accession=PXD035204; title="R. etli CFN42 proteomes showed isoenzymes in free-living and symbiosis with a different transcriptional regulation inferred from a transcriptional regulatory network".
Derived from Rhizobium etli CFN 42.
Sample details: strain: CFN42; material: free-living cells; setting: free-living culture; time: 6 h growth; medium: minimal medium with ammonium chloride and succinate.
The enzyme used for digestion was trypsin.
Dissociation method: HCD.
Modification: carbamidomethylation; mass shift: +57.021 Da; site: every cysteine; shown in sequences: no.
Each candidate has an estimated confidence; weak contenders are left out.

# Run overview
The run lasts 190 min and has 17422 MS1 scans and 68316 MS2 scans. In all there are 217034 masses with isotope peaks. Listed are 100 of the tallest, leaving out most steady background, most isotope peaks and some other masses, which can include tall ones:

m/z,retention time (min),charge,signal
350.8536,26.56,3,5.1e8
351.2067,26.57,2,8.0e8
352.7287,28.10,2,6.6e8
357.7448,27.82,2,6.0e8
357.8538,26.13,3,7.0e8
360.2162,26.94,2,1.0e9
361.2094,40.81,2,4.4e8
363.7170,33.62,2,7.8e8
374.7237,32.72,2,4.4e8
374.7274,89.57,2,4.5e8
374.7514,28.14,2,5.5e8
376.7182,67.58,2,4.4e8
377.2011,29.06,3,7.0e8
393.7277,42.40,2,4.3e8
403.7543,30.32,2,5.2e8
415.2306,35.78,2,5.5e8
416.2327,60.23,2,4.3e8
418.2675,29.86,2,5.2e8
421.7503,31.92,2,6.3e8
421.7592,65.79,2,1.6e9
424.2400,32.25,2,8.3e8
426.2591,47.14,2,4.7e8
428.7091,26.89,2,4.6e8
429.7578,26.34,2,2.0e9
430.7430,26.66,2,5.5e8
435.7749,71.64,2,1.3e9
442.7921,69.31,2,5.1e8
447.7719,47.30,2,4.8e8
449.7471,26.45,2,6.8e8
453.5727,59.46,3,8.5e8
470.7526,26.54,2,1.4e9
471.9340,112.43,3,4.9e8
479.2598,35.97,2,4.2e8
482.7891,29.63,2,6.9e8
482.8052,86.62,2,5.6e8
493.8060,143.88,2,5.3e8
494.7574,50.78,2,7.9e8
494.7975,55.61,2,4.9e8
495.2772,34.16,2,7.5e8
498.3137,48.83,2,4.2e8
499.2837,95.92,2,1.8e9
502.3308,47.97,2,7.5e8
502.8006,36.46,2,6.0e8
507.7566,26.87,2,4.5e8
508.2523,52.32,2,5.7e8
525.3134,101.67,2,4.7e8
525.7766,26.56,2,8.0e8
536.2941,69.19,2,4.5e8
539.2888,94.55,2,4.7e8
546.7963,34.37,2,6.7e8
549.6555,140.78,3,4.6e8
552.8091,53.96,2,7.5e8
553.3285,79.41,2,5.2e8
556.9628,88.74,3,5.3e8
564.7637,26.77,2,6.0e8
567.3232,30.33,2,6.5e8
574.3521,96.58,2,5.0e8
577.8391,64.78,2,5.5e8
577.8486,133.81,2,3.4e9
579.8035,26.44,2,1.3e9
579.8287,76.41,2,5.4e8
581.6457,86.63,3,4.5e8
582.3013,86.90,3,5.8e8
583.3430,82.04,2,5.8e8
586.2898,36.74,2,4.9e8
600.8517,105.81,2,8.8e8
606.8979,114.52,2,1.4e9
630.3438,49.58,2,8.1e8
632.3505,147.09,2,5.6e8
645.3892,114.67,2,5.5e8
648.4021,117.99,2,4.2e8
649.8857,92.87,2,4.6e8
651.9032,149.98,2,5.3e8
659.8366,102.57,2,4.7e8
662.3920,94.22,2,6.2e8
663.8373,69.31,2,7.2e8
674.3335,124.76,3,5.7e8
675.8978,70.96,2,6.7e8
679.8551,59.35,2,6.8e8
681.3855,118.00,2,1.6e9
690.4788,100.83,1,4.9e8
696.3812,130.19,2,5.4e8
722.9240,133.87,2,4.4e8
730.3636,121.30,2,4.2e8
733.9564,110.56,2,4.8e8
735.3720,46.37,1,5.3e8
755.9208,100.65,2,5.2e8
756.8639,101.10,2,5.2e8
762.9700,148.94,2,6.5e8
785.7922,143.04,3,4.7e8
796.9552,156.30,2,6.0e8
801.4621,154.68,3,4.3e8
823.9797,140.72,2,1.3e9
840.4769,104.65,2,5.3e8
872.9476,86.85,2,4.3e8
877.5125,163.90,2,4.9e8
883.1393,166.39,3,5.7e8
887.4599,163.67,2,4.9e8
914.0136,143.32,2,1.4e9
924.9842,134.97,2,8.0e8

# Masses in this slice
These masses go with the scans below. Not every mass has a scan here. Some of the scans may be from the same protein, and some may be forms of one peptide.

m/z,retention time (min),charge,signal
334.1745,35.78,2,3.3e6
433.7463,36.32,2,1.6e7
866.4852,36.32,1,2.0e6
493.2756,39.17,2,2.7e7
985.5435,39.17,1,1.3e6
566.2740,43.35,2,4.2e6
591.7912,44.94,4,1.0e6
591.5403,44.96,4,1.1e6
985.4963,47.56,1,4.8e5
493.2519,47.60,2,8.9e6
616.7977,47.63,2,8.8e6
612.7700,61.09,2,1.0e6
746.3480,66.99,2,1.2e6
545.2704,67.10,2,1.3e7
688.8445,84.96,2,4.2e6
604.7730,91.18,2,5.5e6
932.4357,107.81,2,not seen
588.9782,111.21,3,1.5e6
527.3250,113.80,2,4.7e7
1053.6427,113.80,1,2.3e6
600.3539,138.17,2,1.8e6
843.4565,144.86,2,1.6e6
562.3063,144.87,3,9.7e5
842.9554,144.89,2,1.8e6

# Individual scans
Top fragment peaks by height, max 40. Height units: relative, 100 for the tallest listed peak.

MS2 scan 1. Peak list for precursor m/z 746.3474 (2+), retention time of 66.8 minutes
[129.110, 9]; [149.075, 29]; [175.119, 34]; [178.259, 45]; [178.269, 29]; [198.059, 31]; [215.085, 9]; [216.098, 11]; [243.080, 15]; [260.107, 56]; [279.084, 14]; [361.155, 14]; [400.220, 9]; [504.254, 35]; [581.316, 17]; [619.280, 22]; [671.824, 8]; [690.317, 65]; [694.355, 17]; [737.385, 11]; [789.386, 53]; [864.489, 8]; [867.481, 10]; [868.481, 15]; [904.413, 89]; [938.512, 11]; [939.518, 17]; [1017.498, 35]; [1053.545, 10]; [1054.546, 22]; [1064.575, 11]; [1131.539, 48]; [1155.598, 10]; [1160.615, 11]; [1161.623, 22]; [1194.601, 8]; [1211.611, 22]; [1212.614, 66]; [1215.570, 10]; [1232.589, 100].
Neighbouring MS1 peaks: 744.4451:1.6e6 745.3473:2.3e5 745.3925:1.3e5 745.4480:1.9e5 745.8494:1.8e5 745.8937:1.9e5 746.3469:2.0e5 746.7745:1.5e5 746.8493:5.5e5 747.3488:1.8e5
Assignments: 1232.589 is y12, 904.413 is y9, 690.317 is y7, 260.107 is b2, 789.386 is y8, 1131.539 is y11, 1017.498 is y10, 504.254 is y5, 175.119 is y1, 619.280 is y6, 243.080 is b2-NH3, 361.155 is b3, 216.098 is int(TN), 1215.570 is y12-NH3, 671.824 is y13-H2O^2+
Putative peptide: MQTNLDVADNSGAR
P(correct): 99%
Protein: Large ribosomal subunit protein uL14 (rplN, Q2K9K6)

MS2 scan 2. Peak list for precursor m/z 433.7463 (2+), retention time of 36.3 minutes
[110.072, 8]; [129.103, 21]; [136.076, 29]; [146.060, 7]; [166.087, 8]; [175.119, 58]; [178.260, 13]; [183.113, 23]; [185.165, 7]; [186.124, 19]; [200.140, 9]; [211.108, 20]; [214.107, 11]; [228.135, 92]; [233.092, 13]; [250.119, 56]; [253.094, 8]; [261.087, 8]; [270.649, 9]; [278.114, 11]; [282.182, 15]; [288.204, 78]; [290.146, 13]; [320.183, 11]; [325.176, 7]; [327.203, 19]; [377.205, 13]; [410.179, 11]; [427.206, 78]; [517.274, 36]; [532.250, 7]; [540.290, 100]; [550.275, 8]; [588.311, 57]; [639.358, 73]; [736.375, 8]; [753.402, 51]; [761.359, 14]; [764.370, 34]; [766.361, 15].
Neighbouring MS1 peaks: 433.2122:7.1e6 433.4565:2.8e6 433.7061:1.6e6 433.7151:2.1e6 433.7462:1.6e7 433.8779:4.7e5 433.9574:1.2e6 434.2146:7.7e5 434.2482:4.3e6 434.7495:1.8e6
Assignments: 540.290 is y4, 228.135 is b2, 427.206 is y3, 639.358 is y5, 175.119 is y1, 753.402 is y6, 211.108 is b2-NH3, 327.203 is b3, 290.146 is y2, 377.205 is y6^2+, 410.179 is y3-NH3, 320.183 is y5^2+, 270.649 is y4^2+, 200.140 is a2, 736.375 is y6-NH3, 110.072 is immonium H, 253.094 is int(HD)
Putative peptide: LNVIHDR
P(correct): 99%
Protein: Ferredoxin oxidase protein (RHE_PD00292, Q8KLH4)

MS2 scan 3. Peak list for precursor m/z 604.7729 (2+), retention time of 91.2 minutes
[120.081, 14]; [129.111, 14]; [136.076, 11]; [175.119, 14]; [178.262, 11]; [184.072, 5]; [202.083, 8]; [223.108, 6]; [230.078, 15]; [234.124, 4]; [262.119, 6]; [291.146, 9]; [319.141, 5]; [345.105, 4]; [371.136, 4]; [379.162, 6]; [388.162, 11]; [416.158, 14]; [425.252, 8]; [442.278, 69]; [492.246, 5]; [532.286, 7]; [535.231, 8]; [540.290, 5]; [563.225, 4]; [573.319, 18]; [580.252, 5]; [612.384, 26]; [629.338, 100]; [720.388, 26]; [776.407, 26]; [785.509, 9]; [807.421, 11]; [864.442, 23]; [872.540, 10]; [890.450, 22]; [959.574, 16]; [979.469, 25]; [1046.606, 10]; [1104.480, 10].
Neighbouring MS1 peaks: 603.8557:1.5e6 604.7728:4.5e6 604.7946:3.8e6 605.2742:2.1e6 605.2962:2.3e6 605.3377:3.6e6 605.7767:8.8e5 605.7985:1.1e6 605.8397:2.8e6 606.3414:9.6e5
Assignments: 442.278 is y4, 720.388 is y6, 979.469 is y9, 864.442 is y8, 573.319 is y5, 230.078 is b2, 175.119 is y1, 120.081 is immonium F, 807.421 is y7, 202.083 is a2, 425.252 is y4-NH3, 345.105 is b3
Putative peptide: NDDGSFMPAVR
P(correct): 99%
Protein: Ferredoxin oxidase protein (RHE_PD00292, Q8KLH4)
Likely interfering peptide: GGGFNFPSGGGVR (2+, m/z 604.79): 319.141 is b4, 532.286 is y6, 580.252 is b6, 629.338 is y7, 776.407 is y8, 890.450 is y9

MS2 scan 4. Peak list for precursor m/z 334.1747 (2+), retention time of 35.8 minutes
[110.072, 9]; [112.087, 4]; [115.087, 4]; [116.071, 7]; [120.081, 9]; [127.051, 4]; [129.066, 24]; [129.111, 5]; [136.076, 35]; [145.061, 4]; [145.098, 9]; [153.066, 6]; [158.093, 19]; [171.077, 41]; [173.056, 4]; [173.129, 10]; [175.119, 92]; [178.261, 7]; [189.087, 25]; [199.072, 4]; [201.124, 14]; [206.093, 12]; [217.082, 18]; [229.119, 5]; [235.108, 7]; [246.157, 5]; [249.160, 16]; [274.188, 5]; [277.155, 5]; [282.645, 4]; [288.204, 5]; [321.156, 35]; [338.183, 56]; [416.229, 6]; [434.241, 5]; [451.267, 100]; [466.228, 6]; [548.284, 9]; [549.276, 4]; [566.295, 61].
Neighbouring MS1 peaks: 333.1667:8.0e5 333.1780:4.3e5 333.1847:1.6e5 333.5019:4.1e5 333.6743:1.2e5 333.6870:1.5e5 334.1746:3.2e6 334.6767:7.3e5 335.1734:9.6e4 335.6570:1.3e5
Assignments: -
Putative peptide: unassigned

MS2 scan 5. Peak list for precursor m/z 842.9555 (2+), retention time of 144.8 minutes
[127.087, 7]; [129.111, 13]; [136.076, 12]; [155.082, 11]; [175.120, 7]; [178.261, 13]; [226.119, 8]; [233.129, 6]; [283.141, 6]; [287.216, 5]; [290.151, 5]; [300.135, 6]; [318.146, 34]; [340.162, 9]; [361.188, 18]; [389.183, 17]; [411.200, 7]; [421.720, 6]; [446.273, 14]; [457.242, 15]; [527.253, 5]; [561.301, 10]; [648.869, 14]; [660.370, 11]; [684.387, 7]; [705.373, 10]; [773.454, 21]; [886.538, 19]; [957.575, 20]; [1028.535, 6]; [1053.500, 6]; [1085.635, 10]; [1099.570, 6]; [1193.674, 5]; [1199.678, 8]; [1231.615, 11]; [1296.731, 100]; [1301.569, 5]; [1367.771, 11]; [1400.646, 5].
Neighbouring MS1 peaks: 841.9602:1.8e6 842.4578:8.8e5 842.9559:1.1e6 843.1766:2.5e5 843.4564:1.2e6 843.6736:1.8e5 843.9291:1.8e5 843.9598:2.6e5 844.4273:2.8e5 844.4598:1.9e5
Assignments: 1296.731 is y12, 318.146 is b3, 773.454 is y7, 957.575 is y9, 886.538 is y8, 361.188 is a4, 389.183 is b4, 648.869 is y12^2+, 446.273 is y4, 136.076 is immonium Y, 155.082 is b2, 660.370 is y6, 1367.771 is y13, 561.301 is y5, 1085.635 is y10, 340.162 is int(PNQ), 1199.678 is y11, 175.120 is y1, 127.087 is a2, 411.200 is int(APNQ), 684.387 is y13^2+, 283.141 is int(APN), 300.135 is b3-H2O, 290.151 is a3
Putative peptide: GPYAPNQAILVDLASR
P(correct): 99%
Protein: Ferredoxin oxidase protein (RHE_PD00292, Q8KLH4)

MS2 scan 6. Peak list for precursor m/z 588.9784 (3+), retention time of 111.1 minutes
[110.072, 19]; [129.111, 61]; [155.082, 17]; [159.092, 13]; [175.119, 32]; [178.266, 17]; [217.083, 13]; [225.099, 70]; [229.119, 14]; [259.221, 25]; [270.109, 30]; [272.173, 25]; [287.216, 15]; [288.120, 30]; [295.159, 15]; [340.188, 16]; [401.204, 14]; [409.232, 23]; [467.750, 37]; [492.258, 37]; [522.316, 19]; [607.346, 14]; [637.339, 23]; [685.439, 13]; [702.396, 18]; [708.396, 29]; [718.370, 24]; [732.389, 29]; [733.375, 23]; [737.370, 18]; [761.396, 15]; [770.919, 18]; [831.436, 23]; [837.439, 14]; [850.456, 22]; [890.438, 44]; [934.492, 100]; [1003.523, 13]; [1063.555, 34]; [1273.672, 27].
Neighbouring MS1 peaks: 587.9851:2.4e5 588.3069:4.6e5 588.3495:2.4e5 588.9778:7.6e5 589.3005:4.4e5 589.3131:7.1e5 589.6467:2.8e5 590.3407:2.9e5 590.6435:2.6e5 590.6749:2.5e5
Assignments: 934.492 is y7, 225.099 is b2, 492.258 is b5, 467.750 is y7^2+, 175.119 is y1, 708.396 is y5, 1273.672 is y10, 272.173 is y2, 409.232 is y3, 831.436 is b8, 637.339 is y10^2+, 110.072 is immonium H, 522.316 is y4, 770.919 is y13^2+, 702.396 is b7, 155.082 is int(PG), 340.188 is int(PIE), 295.159 is b6^2+, 607.346 is int(PGLPIE), 837.439 is y6, 159.092 is immonium W
Putative peptide: SHPGLPIEPEWLHPR
P(correct): 99%
Protein: Shikimate 5-dehydrogenase protein (aroEch2, Q2K7W5)

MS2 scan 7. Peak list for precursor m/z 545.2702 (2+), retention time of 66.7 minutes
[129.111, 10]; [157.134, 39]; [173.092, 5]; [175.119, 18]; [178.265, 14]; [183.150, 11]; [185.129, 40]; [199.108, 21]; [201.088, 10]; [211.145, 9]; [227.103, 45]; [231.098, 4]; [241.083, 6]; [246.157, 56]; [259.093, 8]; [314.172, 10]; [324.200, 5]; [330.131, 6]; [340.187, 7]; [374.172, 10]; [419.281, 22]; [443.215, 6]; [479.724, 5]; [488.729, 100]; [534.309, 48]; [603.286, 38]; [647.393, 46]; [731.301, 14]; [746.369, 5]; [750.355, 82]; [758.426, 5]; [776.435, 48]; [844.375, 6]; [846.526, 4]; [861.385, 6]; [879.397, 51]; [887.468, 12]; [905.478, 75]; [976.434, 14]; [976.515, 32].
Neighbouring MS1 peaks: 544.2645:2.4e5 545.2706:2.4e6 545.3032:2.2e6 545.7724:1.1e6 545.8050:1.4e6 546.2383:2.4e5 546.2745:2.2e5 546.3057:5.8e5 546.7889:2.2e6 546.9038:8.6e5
Assignments: 488.729 is y9^2+, 750.355 is y7, 246.157 is y2, 879.397 is y8, 227.103 is int(PE), 603.286 is y6, 199.108 is int(PE-CO), 175.119 is y1, 183.150 is a2, 374.172 is int(PEF), 211.145 is b2, 340.187 is b3, 861.385 is y8-H2O, 479.724 is y9-H2O^2+
Putative peptide: IPEFGGQDAR
P(correct): 99%
Protein: Ferredoxin oxidase protein (RHE_PD00292, Q8KLH4)

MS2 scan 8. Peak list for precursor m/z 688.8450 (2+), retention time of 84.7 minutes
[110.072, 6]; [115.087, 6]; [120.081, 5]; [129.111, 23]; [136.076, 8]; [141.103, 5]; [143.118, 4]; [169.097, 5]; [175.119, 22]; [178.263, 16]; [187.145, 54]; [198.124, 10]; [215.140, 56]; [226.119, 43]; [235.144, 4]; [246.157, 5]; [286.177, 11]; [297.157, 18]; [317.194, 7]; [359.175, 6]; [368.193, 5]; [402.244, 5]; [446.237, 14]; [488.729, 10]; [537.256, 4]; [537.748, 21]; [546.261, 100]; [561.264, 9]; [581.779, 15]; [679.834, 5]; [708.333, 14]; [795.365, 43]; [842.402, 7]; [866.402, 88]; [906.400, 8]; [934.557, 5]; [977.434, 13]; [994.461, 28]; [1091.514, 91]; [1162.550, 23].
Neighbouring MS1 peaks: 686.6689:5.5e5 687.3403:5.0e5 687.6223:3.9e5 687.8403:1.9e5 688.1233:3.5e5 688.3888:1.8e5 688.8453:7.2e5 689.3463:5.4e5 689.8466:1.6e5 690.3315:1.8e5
Assignments: 546.261 is y10^2+, 1091.514 is y10, 866.402 is y8, 215.140 is b2, 187.145 is a2, 795.365 is y7, 226.119 is int(PQ), 994.461 is y9, 1162.550 is y11, 175.119 is y1, 537.748 is y10-NH3^2+, 297.157 is int(APQ), 581.779 is y11^2+, 446.237 is y4, 708.333 is y6, 977.434 is y9-NH3, 286.177 is b3, 488.729 is y9-H2O^2+, 198.124 is int(PQ-CO), 561.264 is y5, 317.194 is y3, 141.103 is int(AP-CO), 169.097 is int(AP), 368.193 is int(APQA), 120.081 is immonium F, 679.834 is precursor-H2O^2+, 246.157 is y2, 537.256 is y10-H2O^2+
Putative peptide: TLAPQASFDEAAR
P(correct): 99%
Protein: Hypothetical conserved membrane protein (RHE_CH01259, Q2KAS2)

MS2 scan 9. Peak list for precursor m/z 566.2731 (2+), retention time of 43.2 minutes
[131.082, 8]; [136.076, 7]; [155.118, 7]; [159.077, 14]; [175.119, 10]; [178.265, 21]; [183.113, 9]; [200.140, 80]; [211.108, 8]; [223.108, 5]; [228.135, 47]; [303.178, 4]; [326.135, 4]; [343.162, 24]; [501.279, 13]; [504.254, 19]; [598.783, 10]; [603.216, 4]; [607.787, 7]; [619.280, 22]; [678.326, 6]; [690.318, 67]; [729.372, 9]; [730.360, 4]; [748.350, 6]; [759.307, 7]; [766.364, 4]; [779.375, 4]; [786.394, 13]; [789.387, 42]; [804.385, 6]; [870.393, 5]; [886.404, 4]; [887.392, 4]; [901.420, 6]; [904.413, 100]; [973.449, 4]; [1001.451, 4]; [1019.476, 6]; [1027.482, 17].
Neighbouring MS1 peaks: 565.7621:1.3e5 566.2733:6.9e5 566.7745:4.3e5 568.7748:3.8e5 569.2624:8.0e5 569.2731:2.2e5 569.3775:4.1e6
Relative to scan 1, the neutral mass is about 360.15 Da lighter. Shared peaks include that scan's y1, y5, y6, y7, y8 and y9.
Assignments: 904.413 is y9, 200.140 is a2, 690.318 is y7, 228.135 is b2, 789.387 is y8, 343.162 is b3, 619.280 is y6, 504.254 is y5, 175.119 is y1, 211.108 is b2-NH3, 326.135 is b3-NH3, 303.178 is y3, 887.392 is y9-NH3
Putative peptide: NLDVADNSGAR
P(correct): 99%
Protein: Large ribosomal subunit protein uL14 (rplN, Q2K9K6)

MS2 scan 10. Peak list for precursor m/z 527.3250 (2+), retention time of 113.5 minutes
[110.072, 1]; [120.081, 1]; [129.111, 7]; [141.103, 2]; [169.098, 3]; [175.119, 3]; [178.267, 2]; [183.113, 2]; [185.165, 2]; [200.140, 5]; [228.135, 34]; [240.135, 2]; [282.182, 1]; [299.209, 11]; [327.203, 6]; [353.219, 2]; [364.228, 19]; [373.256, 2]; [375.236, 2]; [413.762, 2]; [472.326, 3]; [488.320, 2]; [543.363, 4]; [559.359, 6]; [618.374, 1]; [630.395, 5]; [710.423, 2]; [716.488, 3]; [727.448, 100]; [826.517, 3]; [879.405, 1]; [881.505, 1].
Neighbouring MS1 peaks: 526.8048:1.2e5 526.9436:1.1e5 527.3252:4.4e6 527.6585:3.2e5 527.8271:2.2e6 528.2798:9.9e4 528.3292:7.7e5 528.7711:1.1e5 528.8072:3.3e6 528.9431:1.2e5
Assignments: 727.448 is y7, 228.135 is b3, 364.228 is y7^2+, 299.209 is a4, 559.359 is y5, 327.203 is b4, 630.395 is y6, 200.140 is a3, 175.119 is y1, 169.098 is int(PA), 826.517 is y8, 375.236 is y3, 488.320 is y4, 141.103 is int(PA-CO), 353.219 is int(PAAI), 413.762 is y8^2+, 240.135 is int(PAA), 710.423 is y7-NH3
Putative peptide: GGLVPAAIISR
P(correct): 99%
Protein: Xanthine-guanine phosphoribosyltransferase (gpt, Q2K9D7)

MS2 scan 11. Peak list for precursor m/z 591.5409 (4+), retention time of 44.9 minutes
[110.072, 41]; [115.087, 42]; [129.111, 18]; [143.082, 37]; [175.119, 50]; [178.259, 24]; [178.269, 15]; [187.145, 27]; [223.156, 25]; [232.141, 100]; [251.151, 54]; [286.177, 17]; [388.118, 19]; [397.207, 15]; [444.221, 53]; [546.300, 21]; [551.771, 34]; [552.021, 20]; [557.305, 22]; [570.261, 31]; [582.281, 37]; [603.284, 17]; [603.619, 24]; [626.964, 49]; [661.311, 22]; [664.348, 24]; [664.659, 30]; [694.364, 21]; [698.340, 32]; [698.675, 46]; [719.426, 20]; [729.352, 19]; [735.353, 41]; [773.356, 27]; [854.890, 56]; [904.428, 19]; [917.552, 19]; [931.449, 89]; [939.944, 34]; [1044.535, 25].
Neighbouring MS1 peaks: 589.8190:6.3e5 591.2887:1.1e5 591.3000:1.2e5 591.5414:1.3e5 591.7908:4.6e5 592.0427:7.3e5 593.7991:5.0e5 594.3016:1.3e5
Assignments: 232.141 is y2, 854.890 is y14^2+, 251.151 is int(HL), 444.221 is y4, 175.119 is y1, 626.964 is y16^3+, 698.675 is y18^3+ isotope, 115.087 is a2, 110.072 is immonium H, 143.082 is b2, 939.944 is y16^2+, 698.340 is y18^3+, 570.261 is y14^3+, 664.659 is y17^3+, 773.356 is y13^2+, 223.156 is int(HL-CO), 603.619 is y15^3+ isotope, 661.311 is y11^2+, 557.305 is y5, 694.364 is y6, 904.428 is y15^2+, 603.284 is y15^3+, 286.177 is int(TLA)
Putative peptide: AAQTLAVYSHHHDHTHLPDGR
P(correct): 99%
Protein: Zinc import ATP-binding protein ZnuC (znuC, Q2K6Q4)

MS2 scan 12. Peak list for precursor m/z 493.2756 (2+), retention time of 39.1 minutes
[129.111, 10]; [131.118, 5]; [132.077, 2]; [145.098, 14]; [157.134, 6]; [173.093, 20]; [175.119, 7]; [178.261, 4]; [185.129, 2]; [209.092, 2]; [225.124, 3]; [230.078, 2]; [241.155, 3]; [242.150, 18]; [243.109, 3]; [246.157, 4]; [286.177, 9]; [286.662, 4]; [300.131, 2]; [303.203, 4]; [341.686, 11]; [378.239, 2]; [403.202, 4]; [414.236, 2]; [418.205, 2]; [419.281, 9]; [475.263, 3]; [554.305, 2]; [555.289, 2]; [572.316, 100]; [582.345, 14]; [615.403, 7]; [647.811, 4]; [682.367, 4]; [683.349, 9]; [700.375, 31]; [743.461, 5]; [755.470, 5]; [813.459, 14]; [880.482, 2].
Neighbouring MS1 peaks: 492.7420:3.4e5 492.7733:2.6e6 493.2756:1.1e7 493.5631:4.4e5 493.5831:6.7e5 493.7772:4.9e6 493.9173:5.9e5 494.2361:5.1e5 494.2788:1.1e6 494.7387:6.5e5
Assignments: 572.316 is y5, 700.375 is y6, 173.093 is b2, 242.150 is int(IQ), 813.459 is y7, 145.098 is a2, 341.686 is y6-H2O^2+, 683.349 is y6-NH3, 286.177 is b3, 175.119 is y1, 157.134 is int(AI-CO), 682.367 is y6-H2O, 286.662 is y5^2+, 475.263 is y4, 185.129 is int(AI), 555.289 is y5-NH3, 414.236 is b4, 554.305 is y5-H2O
Putative peptide: TAIQPSNVR
P(correct): 99%
Protein: Ferredoxin oxidase protein (RHE_PD00292, Q8KLH4)

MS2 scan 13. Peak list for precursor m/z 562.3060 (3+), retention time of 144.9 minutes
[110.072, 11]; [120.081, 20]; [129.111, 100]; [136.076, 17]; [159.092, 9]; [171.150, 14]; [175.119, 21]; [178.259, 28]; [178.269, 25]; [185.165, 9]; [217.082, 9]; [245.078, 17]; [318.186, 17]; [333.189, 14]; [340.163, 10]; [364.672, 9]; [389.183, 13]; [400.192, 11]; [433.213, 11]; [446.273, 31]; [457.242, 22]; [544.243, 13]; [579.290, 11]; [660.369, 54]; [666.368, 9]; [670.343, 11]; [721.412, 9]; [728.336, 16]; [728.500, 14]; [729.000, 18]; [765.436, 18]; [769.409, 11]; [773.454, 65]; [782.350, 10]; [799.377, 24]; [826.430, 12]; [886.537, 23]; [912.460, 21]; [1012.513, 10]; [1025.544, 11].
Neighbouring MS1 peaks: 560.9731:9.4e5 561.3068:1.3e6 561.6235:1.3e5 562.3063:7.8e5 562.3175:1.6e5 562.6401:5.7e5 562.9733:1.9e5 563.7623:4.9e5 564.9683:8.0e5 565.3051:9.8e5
The same neutral mass as scan 5, at another charge and at about the same time. Shared peaks include that scan's b4, y1, y4, y6, y7 and y8.
Assignments: 773.454 is y7, 660.369 is y6, 446.273 is y4, 799.377 is b8, 886.537 is y8, 175.119 is y1, 912.460 is b9, 136.076 is immonium Y, 728.336 is b7, 333.189 is y3, 389.183 is b4, 1025.544 is b10, 782.350 is b8-NH3, 340.163 is int(PNQ)
Putative peptide: GPYAPNQAILVDLASR
P(correct): 99%
Protein: Ferredoxin oxidase protein (RHE_PD00292, Q8KLH4)

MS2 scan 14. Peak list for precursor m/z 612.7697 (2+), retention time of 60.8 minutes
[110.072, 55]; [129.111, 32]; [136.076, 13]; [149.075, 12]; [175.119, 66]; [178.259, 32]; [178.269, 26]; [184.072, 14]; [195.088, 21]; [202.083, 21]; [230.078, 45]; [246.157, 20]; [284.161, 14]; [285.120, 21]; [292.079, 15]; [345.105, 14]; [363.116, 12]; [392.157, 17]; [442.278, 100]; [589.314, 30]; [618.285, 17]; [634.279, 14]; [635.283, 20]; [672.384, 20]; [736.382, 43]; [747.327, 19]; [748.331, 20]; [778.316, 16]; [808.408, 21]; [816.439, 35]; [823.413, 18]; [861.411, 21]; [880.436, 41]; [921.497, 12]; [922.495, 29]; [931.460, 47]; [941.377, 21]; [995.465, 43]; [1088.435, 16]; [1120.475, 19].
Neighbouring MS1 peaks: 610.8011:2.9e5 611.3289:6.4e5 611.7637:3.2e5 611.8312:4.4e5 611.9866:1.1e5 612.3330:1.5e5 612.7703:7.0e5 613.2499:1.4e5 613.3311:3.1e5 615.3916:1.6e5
Relative to scan 3, the neutral mass is about 15.99 Da heavier. The peaks in common include scan 3's b2, b3, y1 and y4. Moved by the same mass: scan 3's y5 to 589.314, y6 to 736.382, y7 to 823.413, y8 to 880.436, y9 to 995.465.
Assignments: 442.278 is y4, 175.119 is y1, 931.460 is y9-CH4SO, 230.078 is b2, 995.465 is y9, 736.382 is y6, 880.436 is y8, 816.439 is y8-CH4SO, 589.314 is y5, 202.083 is a2, 672.384 is y6-CH4SO, 823.413 is y7, 345.105 is b3
Putative peptide: NDDGSFM[Oxidation]PAVR
P(correct): 99%
Protein: Ferredoxin oxidase protein (RHE_PD00292, Q8KLH4)

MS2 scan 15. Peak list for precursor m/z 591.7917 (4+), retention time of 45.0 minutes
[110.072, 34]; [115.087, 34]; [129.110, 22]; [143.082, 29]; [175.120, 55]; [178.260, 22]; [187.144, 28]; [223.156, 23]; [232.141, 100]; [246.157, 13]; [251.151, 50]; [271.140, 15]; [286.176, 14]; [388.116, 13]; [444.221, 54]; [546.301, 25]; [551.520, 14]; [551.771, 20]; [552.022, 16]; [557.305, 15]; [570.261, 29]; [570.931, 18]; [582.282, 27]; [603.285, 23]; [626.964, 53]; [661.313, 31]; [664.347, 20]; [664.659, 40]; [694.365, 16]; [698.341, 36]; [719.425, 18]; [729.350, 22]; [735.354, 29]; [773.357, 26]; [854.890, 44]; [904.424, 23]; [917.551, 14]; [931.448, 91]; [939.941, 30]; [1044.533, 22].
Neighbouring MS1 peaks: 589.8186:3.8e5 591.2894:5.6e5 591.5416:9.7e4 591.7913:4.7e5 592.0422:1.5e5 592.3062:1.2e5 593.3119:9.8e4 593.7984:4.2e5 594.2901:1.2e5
Assignments: 232.141 is y2, 175.120 is y1, 444.221 is y4, 626.964 is y16^3+, 251.151 is int(HL), 854.890 is y14^2+, 664.659 is y17^3+, 698.341 is y18^3+, 110.072 is immonium H, 115.087 is a2, 661.313 is y11^2+, 939.941 is y16^2+, 570.261 is y14^3+, 143.082 is b2, 773.357 is y13^2+, 603.285 is y15^3+, 904.424 is y15^2+, 223.156 is int(HL-CO), 694.365 is y6, 557.305 is y5, 271.140 is b3, 286.176 is int(TLA)
Putative peptide: AAQTLAVYSHHHDHTHLPDGR isolated at M+1
P(correct): 98%
Protein: Zinc import ATP-binding protein ZnuC (znuC, Q2K6Q4)

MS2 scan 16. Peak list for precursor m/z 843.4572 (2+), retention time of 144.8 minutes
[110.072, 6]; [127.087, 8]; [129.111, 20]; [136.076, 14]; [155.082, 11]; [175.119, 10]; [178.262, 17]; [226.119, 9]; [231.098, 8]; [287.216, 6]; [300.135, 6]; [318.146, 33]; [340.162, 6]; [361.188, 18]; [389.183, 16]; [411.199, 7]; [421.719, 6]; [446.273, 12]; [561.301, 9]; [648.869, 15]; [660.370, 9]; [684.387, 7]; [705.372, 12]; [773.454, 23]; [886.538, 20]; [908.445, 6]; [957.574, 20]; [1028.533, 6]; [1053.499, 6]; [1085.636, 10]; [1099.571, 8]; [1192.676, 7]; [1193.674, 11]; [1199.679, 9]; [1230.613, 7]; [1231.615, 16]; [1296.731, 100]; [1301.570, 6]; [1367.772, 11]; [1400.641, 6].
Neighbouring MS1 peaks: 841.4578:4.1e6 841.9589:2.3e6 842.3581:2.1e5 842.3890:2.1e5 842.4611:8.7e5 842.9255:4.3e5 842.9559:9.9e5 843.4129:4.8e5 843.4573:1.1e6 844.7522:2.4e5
Assignments: 1296.731 is y12, 318.146 is b3, 773.454 is y7, 957.574 is y9, 886.538 is y8, 361.188 is a4, 389.183 is b4, 648.869 is y12^2+, 136.076 is immonium Y, 446.273 is y4, 1367.772 is y13, 155.082 is b2, 175.119 is y1, 1085.636 is y10, 1199.679 is y11, 660.370 is y6, 561.301 is y5, 127.087 is a2, 411.199 is int(APNQ), 684.387 is y13^2+, 300.135 is b3-H2O, 340.162 is int(PNQ)
Putative peptide: GPYAPNQAILVDLASR isolated at M+1
P(correct): 99%
Protein: Ferredoxin oxidase protein (RHE_PD00292, Q8KLH4)

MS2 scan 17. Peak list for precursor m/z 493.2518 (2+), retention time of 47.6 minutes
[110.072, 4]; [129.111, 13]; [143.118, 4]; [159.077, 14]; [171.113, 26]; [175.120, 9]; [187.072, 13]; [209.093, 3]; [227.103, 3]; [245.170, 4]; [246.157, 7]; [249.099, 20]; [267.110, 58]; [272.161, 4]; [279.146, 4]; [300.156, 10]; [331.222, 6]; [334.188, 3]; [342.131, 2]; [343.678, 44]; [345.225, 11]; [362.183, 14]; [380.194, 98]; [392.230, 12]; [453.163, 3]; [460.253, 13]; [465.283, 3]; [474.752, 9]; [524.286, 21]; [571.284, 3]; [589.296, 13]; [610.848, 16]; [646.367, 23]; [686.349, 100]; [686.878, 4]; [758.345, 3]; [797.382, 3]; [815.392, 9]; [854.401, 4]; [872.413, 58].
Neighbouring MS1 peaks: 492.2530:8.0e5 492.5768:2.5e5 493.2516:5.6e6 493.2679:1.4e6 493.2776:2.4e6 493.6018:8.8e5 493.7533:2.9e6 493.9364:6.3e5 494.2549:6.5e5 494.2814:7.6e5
Assignments: 686.349 is y6, 872.413 is y8, 343.678 is y6^2+, 171.113 is b2, 159.077 is int(GE-CO), 187.072 is int(GE), 460.253 is y4, 589.296 is y5, 345.225 is y3, 300.156 is b3, 175.120 is y1, 815.392 is y7, 246.157 is y2, 854.401 is y8-H2O, 143.118 is a2, 272.161 is a3, 227.103 is int(EP), 209.093 is int(EP-H2O), 571.284 is y5-H2O, 797.382 is y7-H2O, 342.131 is int(PED)
Putative peptide: IGEPEDVAR
P(correct): 99%
Protein: Short-chain dehydrogenase/reductase SDR family protein (NXC12_CH00936, A0AAN1BEQ1)

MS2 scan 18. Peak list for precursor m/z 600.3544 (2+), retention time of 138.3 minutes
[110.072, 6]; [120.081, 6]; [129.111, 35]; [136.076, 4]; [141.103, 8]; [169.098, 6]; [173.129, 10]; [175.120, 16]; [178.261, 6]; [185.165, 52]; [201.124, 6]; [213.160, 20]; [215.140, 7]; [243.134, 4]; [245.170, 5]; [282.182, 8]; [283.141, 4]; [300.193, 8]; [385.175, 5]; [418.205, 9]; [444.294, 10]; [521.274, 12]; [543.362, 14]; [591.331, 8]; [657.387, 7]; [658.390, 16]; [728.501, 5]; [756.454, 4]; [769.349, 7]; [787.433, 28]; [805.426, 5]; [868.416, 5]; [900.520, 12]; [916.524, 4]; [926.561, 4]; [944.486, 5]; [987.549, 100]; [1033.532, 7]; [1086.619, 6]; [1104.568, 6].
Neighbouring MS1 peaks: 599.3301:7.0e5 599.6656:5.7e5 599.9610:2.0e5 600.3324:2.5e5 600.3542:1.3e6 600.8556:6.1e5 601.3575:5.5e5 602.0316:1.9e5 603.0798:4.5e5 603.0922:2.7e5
Assignments: 987.549 is y9, 185.165 is a2, 787.433 is y7, 213.160 is b2, 658.390 is y6, 175.120 is y1, 543.362 is y5, 900.520 is y8, 444.294 is y4, 173.129 is int(SL-CO), 300.193 is b3, 282.182 is b3-H2O, 215.140 is int(LE-CO), 201.124 is int(SL), 1086.619 is y10, 243.134 is int(LE)
Putative peptide: LVSLEDVGVLR
P(correct): 99%
Protein: Zinc import ATP-binding protein ZnuC (znuC, Q2K6Q4)

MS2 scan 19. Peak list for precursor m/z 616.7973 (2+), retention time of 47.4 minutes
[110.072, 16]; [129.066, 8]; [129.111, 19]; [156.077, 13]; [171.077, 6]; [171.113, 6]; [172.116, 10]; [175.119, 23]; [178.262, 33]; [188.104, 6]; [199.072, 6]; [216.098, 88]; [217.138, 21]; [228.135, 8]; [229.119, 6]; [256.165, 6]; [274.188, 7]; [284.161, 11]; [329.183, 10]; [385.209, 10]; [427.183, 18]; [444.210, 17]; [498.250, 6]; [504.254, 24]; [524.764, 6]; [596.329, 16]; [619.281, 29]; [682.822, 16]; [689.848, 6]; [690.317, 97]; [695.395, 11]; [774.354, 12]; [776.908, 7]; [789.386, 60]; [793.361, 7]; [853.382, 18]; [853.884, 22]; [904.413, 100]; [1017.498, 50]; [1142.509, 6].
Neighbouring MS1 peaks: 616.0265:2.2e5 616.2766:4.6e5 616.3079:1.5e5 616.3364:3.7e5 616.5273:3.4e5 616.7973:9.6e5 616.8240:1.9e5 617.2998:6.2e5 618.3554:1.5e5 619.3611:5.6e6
Relative to scan 9, this peptide measures about 101.05 Da heavier. Shared peaks include scan 9's y1, y5, y6, y7, y8 and y9. Moved by the same mass: that scan's b2 to 329.183 (b3 here), b3 to 444.210 (b4 here).
Assignments: 904.413 is y9, 690.317 is y7, 216.098 is b2, 789.386 is y8, 1017.498 is y10, 619.281 is y6, 504.254 is y5, 175.119 is y1, 427.183 is b4-NH3, 444.210 is b4, 329.183 is b3, 129.066 is int(GA), 228.135 is int(NL), 188.104 is a2, 199.072 is b2-NH3, 171.113 is int(VA), 229.119 is int(LD)
Putative peptide: TNLDVADNSGAR
P(correct): 99%
Protein: Large ribosomal subunit protein uL14 (rplN, Q2K9K6)

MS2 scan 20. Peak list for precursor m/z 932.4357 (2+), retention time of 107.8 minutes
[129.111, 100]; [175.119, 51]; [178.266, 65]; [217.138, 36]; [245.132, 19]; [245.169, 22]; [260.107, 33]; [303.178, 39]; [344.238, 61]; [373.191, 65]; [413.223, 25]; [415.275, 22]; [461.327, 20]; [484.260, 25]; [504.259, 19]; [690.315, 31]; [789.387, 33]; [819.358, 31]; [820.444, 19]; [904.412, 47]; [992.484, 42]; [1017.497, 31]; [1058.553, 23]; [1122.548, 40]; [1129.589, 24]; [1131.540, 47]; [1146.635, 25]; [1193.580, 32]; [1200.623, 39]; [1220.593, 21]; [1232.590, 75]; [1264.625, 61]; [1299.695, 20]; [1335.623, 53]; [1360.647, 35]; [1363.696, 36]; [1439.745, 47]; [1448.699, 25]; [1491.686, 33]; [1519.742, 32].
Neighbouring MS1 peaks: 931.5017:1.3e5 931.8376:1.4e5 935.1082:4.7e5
Relative to scan 1, this peptide measures about 372.18 Da heavier. Shared peaks include that scan's y1, y7, y8, y9, y10, y11 and y12.
Assignments: 1232.590 is y12, 373.191 is b3, 175.119 is y1, 904.412 is y9, 1131.540 is y11, 303.178 is y3, 217.138 is a2, 1491.686 is y14, 789.387 is y8, 1017.497 is y10, 690.315 is y7, 245.132 is b2
Putative peptide: MIQMQTNLDVADNSGAR
P(correct): 99%
Protein: Large ribosomal subunit protein uL14 (rplN, Q2K9K6)

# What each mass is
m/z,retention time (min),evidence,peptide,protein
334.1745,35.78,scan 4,no label,-
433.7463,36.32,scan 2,LNVIHDR,Ferredoxin oxidase protein (Q8KLH4)
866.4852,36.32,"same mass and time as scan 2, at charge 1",LNVIHDR,Ferredoxin oxidase protein (Q8KLH4)
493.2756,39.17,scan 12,TAIQPSNVR,Ferredoxin oxidase protein (Q8KLH4)
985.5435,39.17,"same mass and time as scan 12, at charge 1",TAIQPSNVR,Ferredoxin oxidase protein (Q8KLH4)
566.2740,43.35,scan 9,NLDVADNSGAR,rplN
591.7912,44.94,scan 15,AAQTLAVYSHHHDHTHLPDGR isolated at M+1,znuC
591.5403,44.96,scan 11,AAQTLAVYSHHHDHTHLPDGR,znuC
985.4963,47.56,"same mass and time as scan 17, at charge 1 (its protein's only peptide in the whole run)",IGEPEDVAR,Short-chain dehydrogenase/reductase SDR family protein (A0AAN1BEQ1) (rests on one peptide)
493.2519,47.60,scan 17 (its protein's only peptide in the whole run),IGEPEDVAR,Short-chain dehydrogenase/reductase SDR family protein (A0AAN1BEQ1) (rests on one peptide)
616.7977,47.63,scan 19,TNLDVADNSGAR,rplN
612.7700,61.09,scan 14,NDDGSFM[Oxidation]PAVR,Ferredoxin oxidase protein (Q8KLH4)
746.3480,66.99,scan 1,MQTNLDVADNSGAR,rplN
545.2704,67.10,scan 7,IPEFGGQDAR,Ferredoxin oxidase protein (Q8KLH4)
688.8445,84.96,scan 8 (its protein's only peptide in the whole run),TLAPQASFDEAAR,Hypothetical conserved membrane protein (Q2KAS2) (rests on one peptide)
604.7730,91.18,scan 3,NDDGSFMPAVR,Ferredoxin oxidase protein (Q8KLH4)
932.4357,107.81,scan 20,MIQMQTNLDVADNSGAR,rplN
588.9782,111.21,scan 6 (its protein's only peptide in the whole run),SHPGLPIEPEWLHPR,aroEch2 (rests on one peptide)
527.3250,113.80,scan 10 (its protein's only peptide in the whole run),GGLVPAAIISR,gpt (rests on one peptide)
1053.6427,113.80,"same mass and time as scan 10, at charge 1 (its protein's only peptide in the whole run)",GGLVPAAIISR,gpt (rests on one peptide)
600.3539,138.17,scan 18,LVSLEDVGVLR,znuC
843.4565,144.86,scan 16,GPYAPNQAILVDLASR isolated at M+1,Ferredoxin oxidase protein (Q8KLH4)
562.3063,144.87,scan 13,GPYAPNQAILVDLASR,Ferredoxin oxidase protein (Q8KLH4)
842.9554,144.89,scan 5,GPYAPNQAILVDLASR,Ferredoxin oxidase protein (Q8KLH4)

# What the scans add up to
- Scans 1, 9, 19 and 20: 4 peptides of Large ribosomal subunit protein uL14 (rplN, Q2K9K6). These scans cover residues 1-17 of its 122 residues.
- Scans 2, 3, 5, 7, 12, 13, 14 and 16: 5 peptides of Ferredoxin oxidase protein (RHE_PD00292, Q8KLH4). These scans cover residues 71-86, 348-367, 405-411 and 455-464 of its 524 residues.
- Scans 11, 15 and 18: 2 peptides of Zinc import ATP-binding protein ZnuC (znuC, Q2K6Q4). These scans cover residues 12-22 and 229-249 of its 312 residues.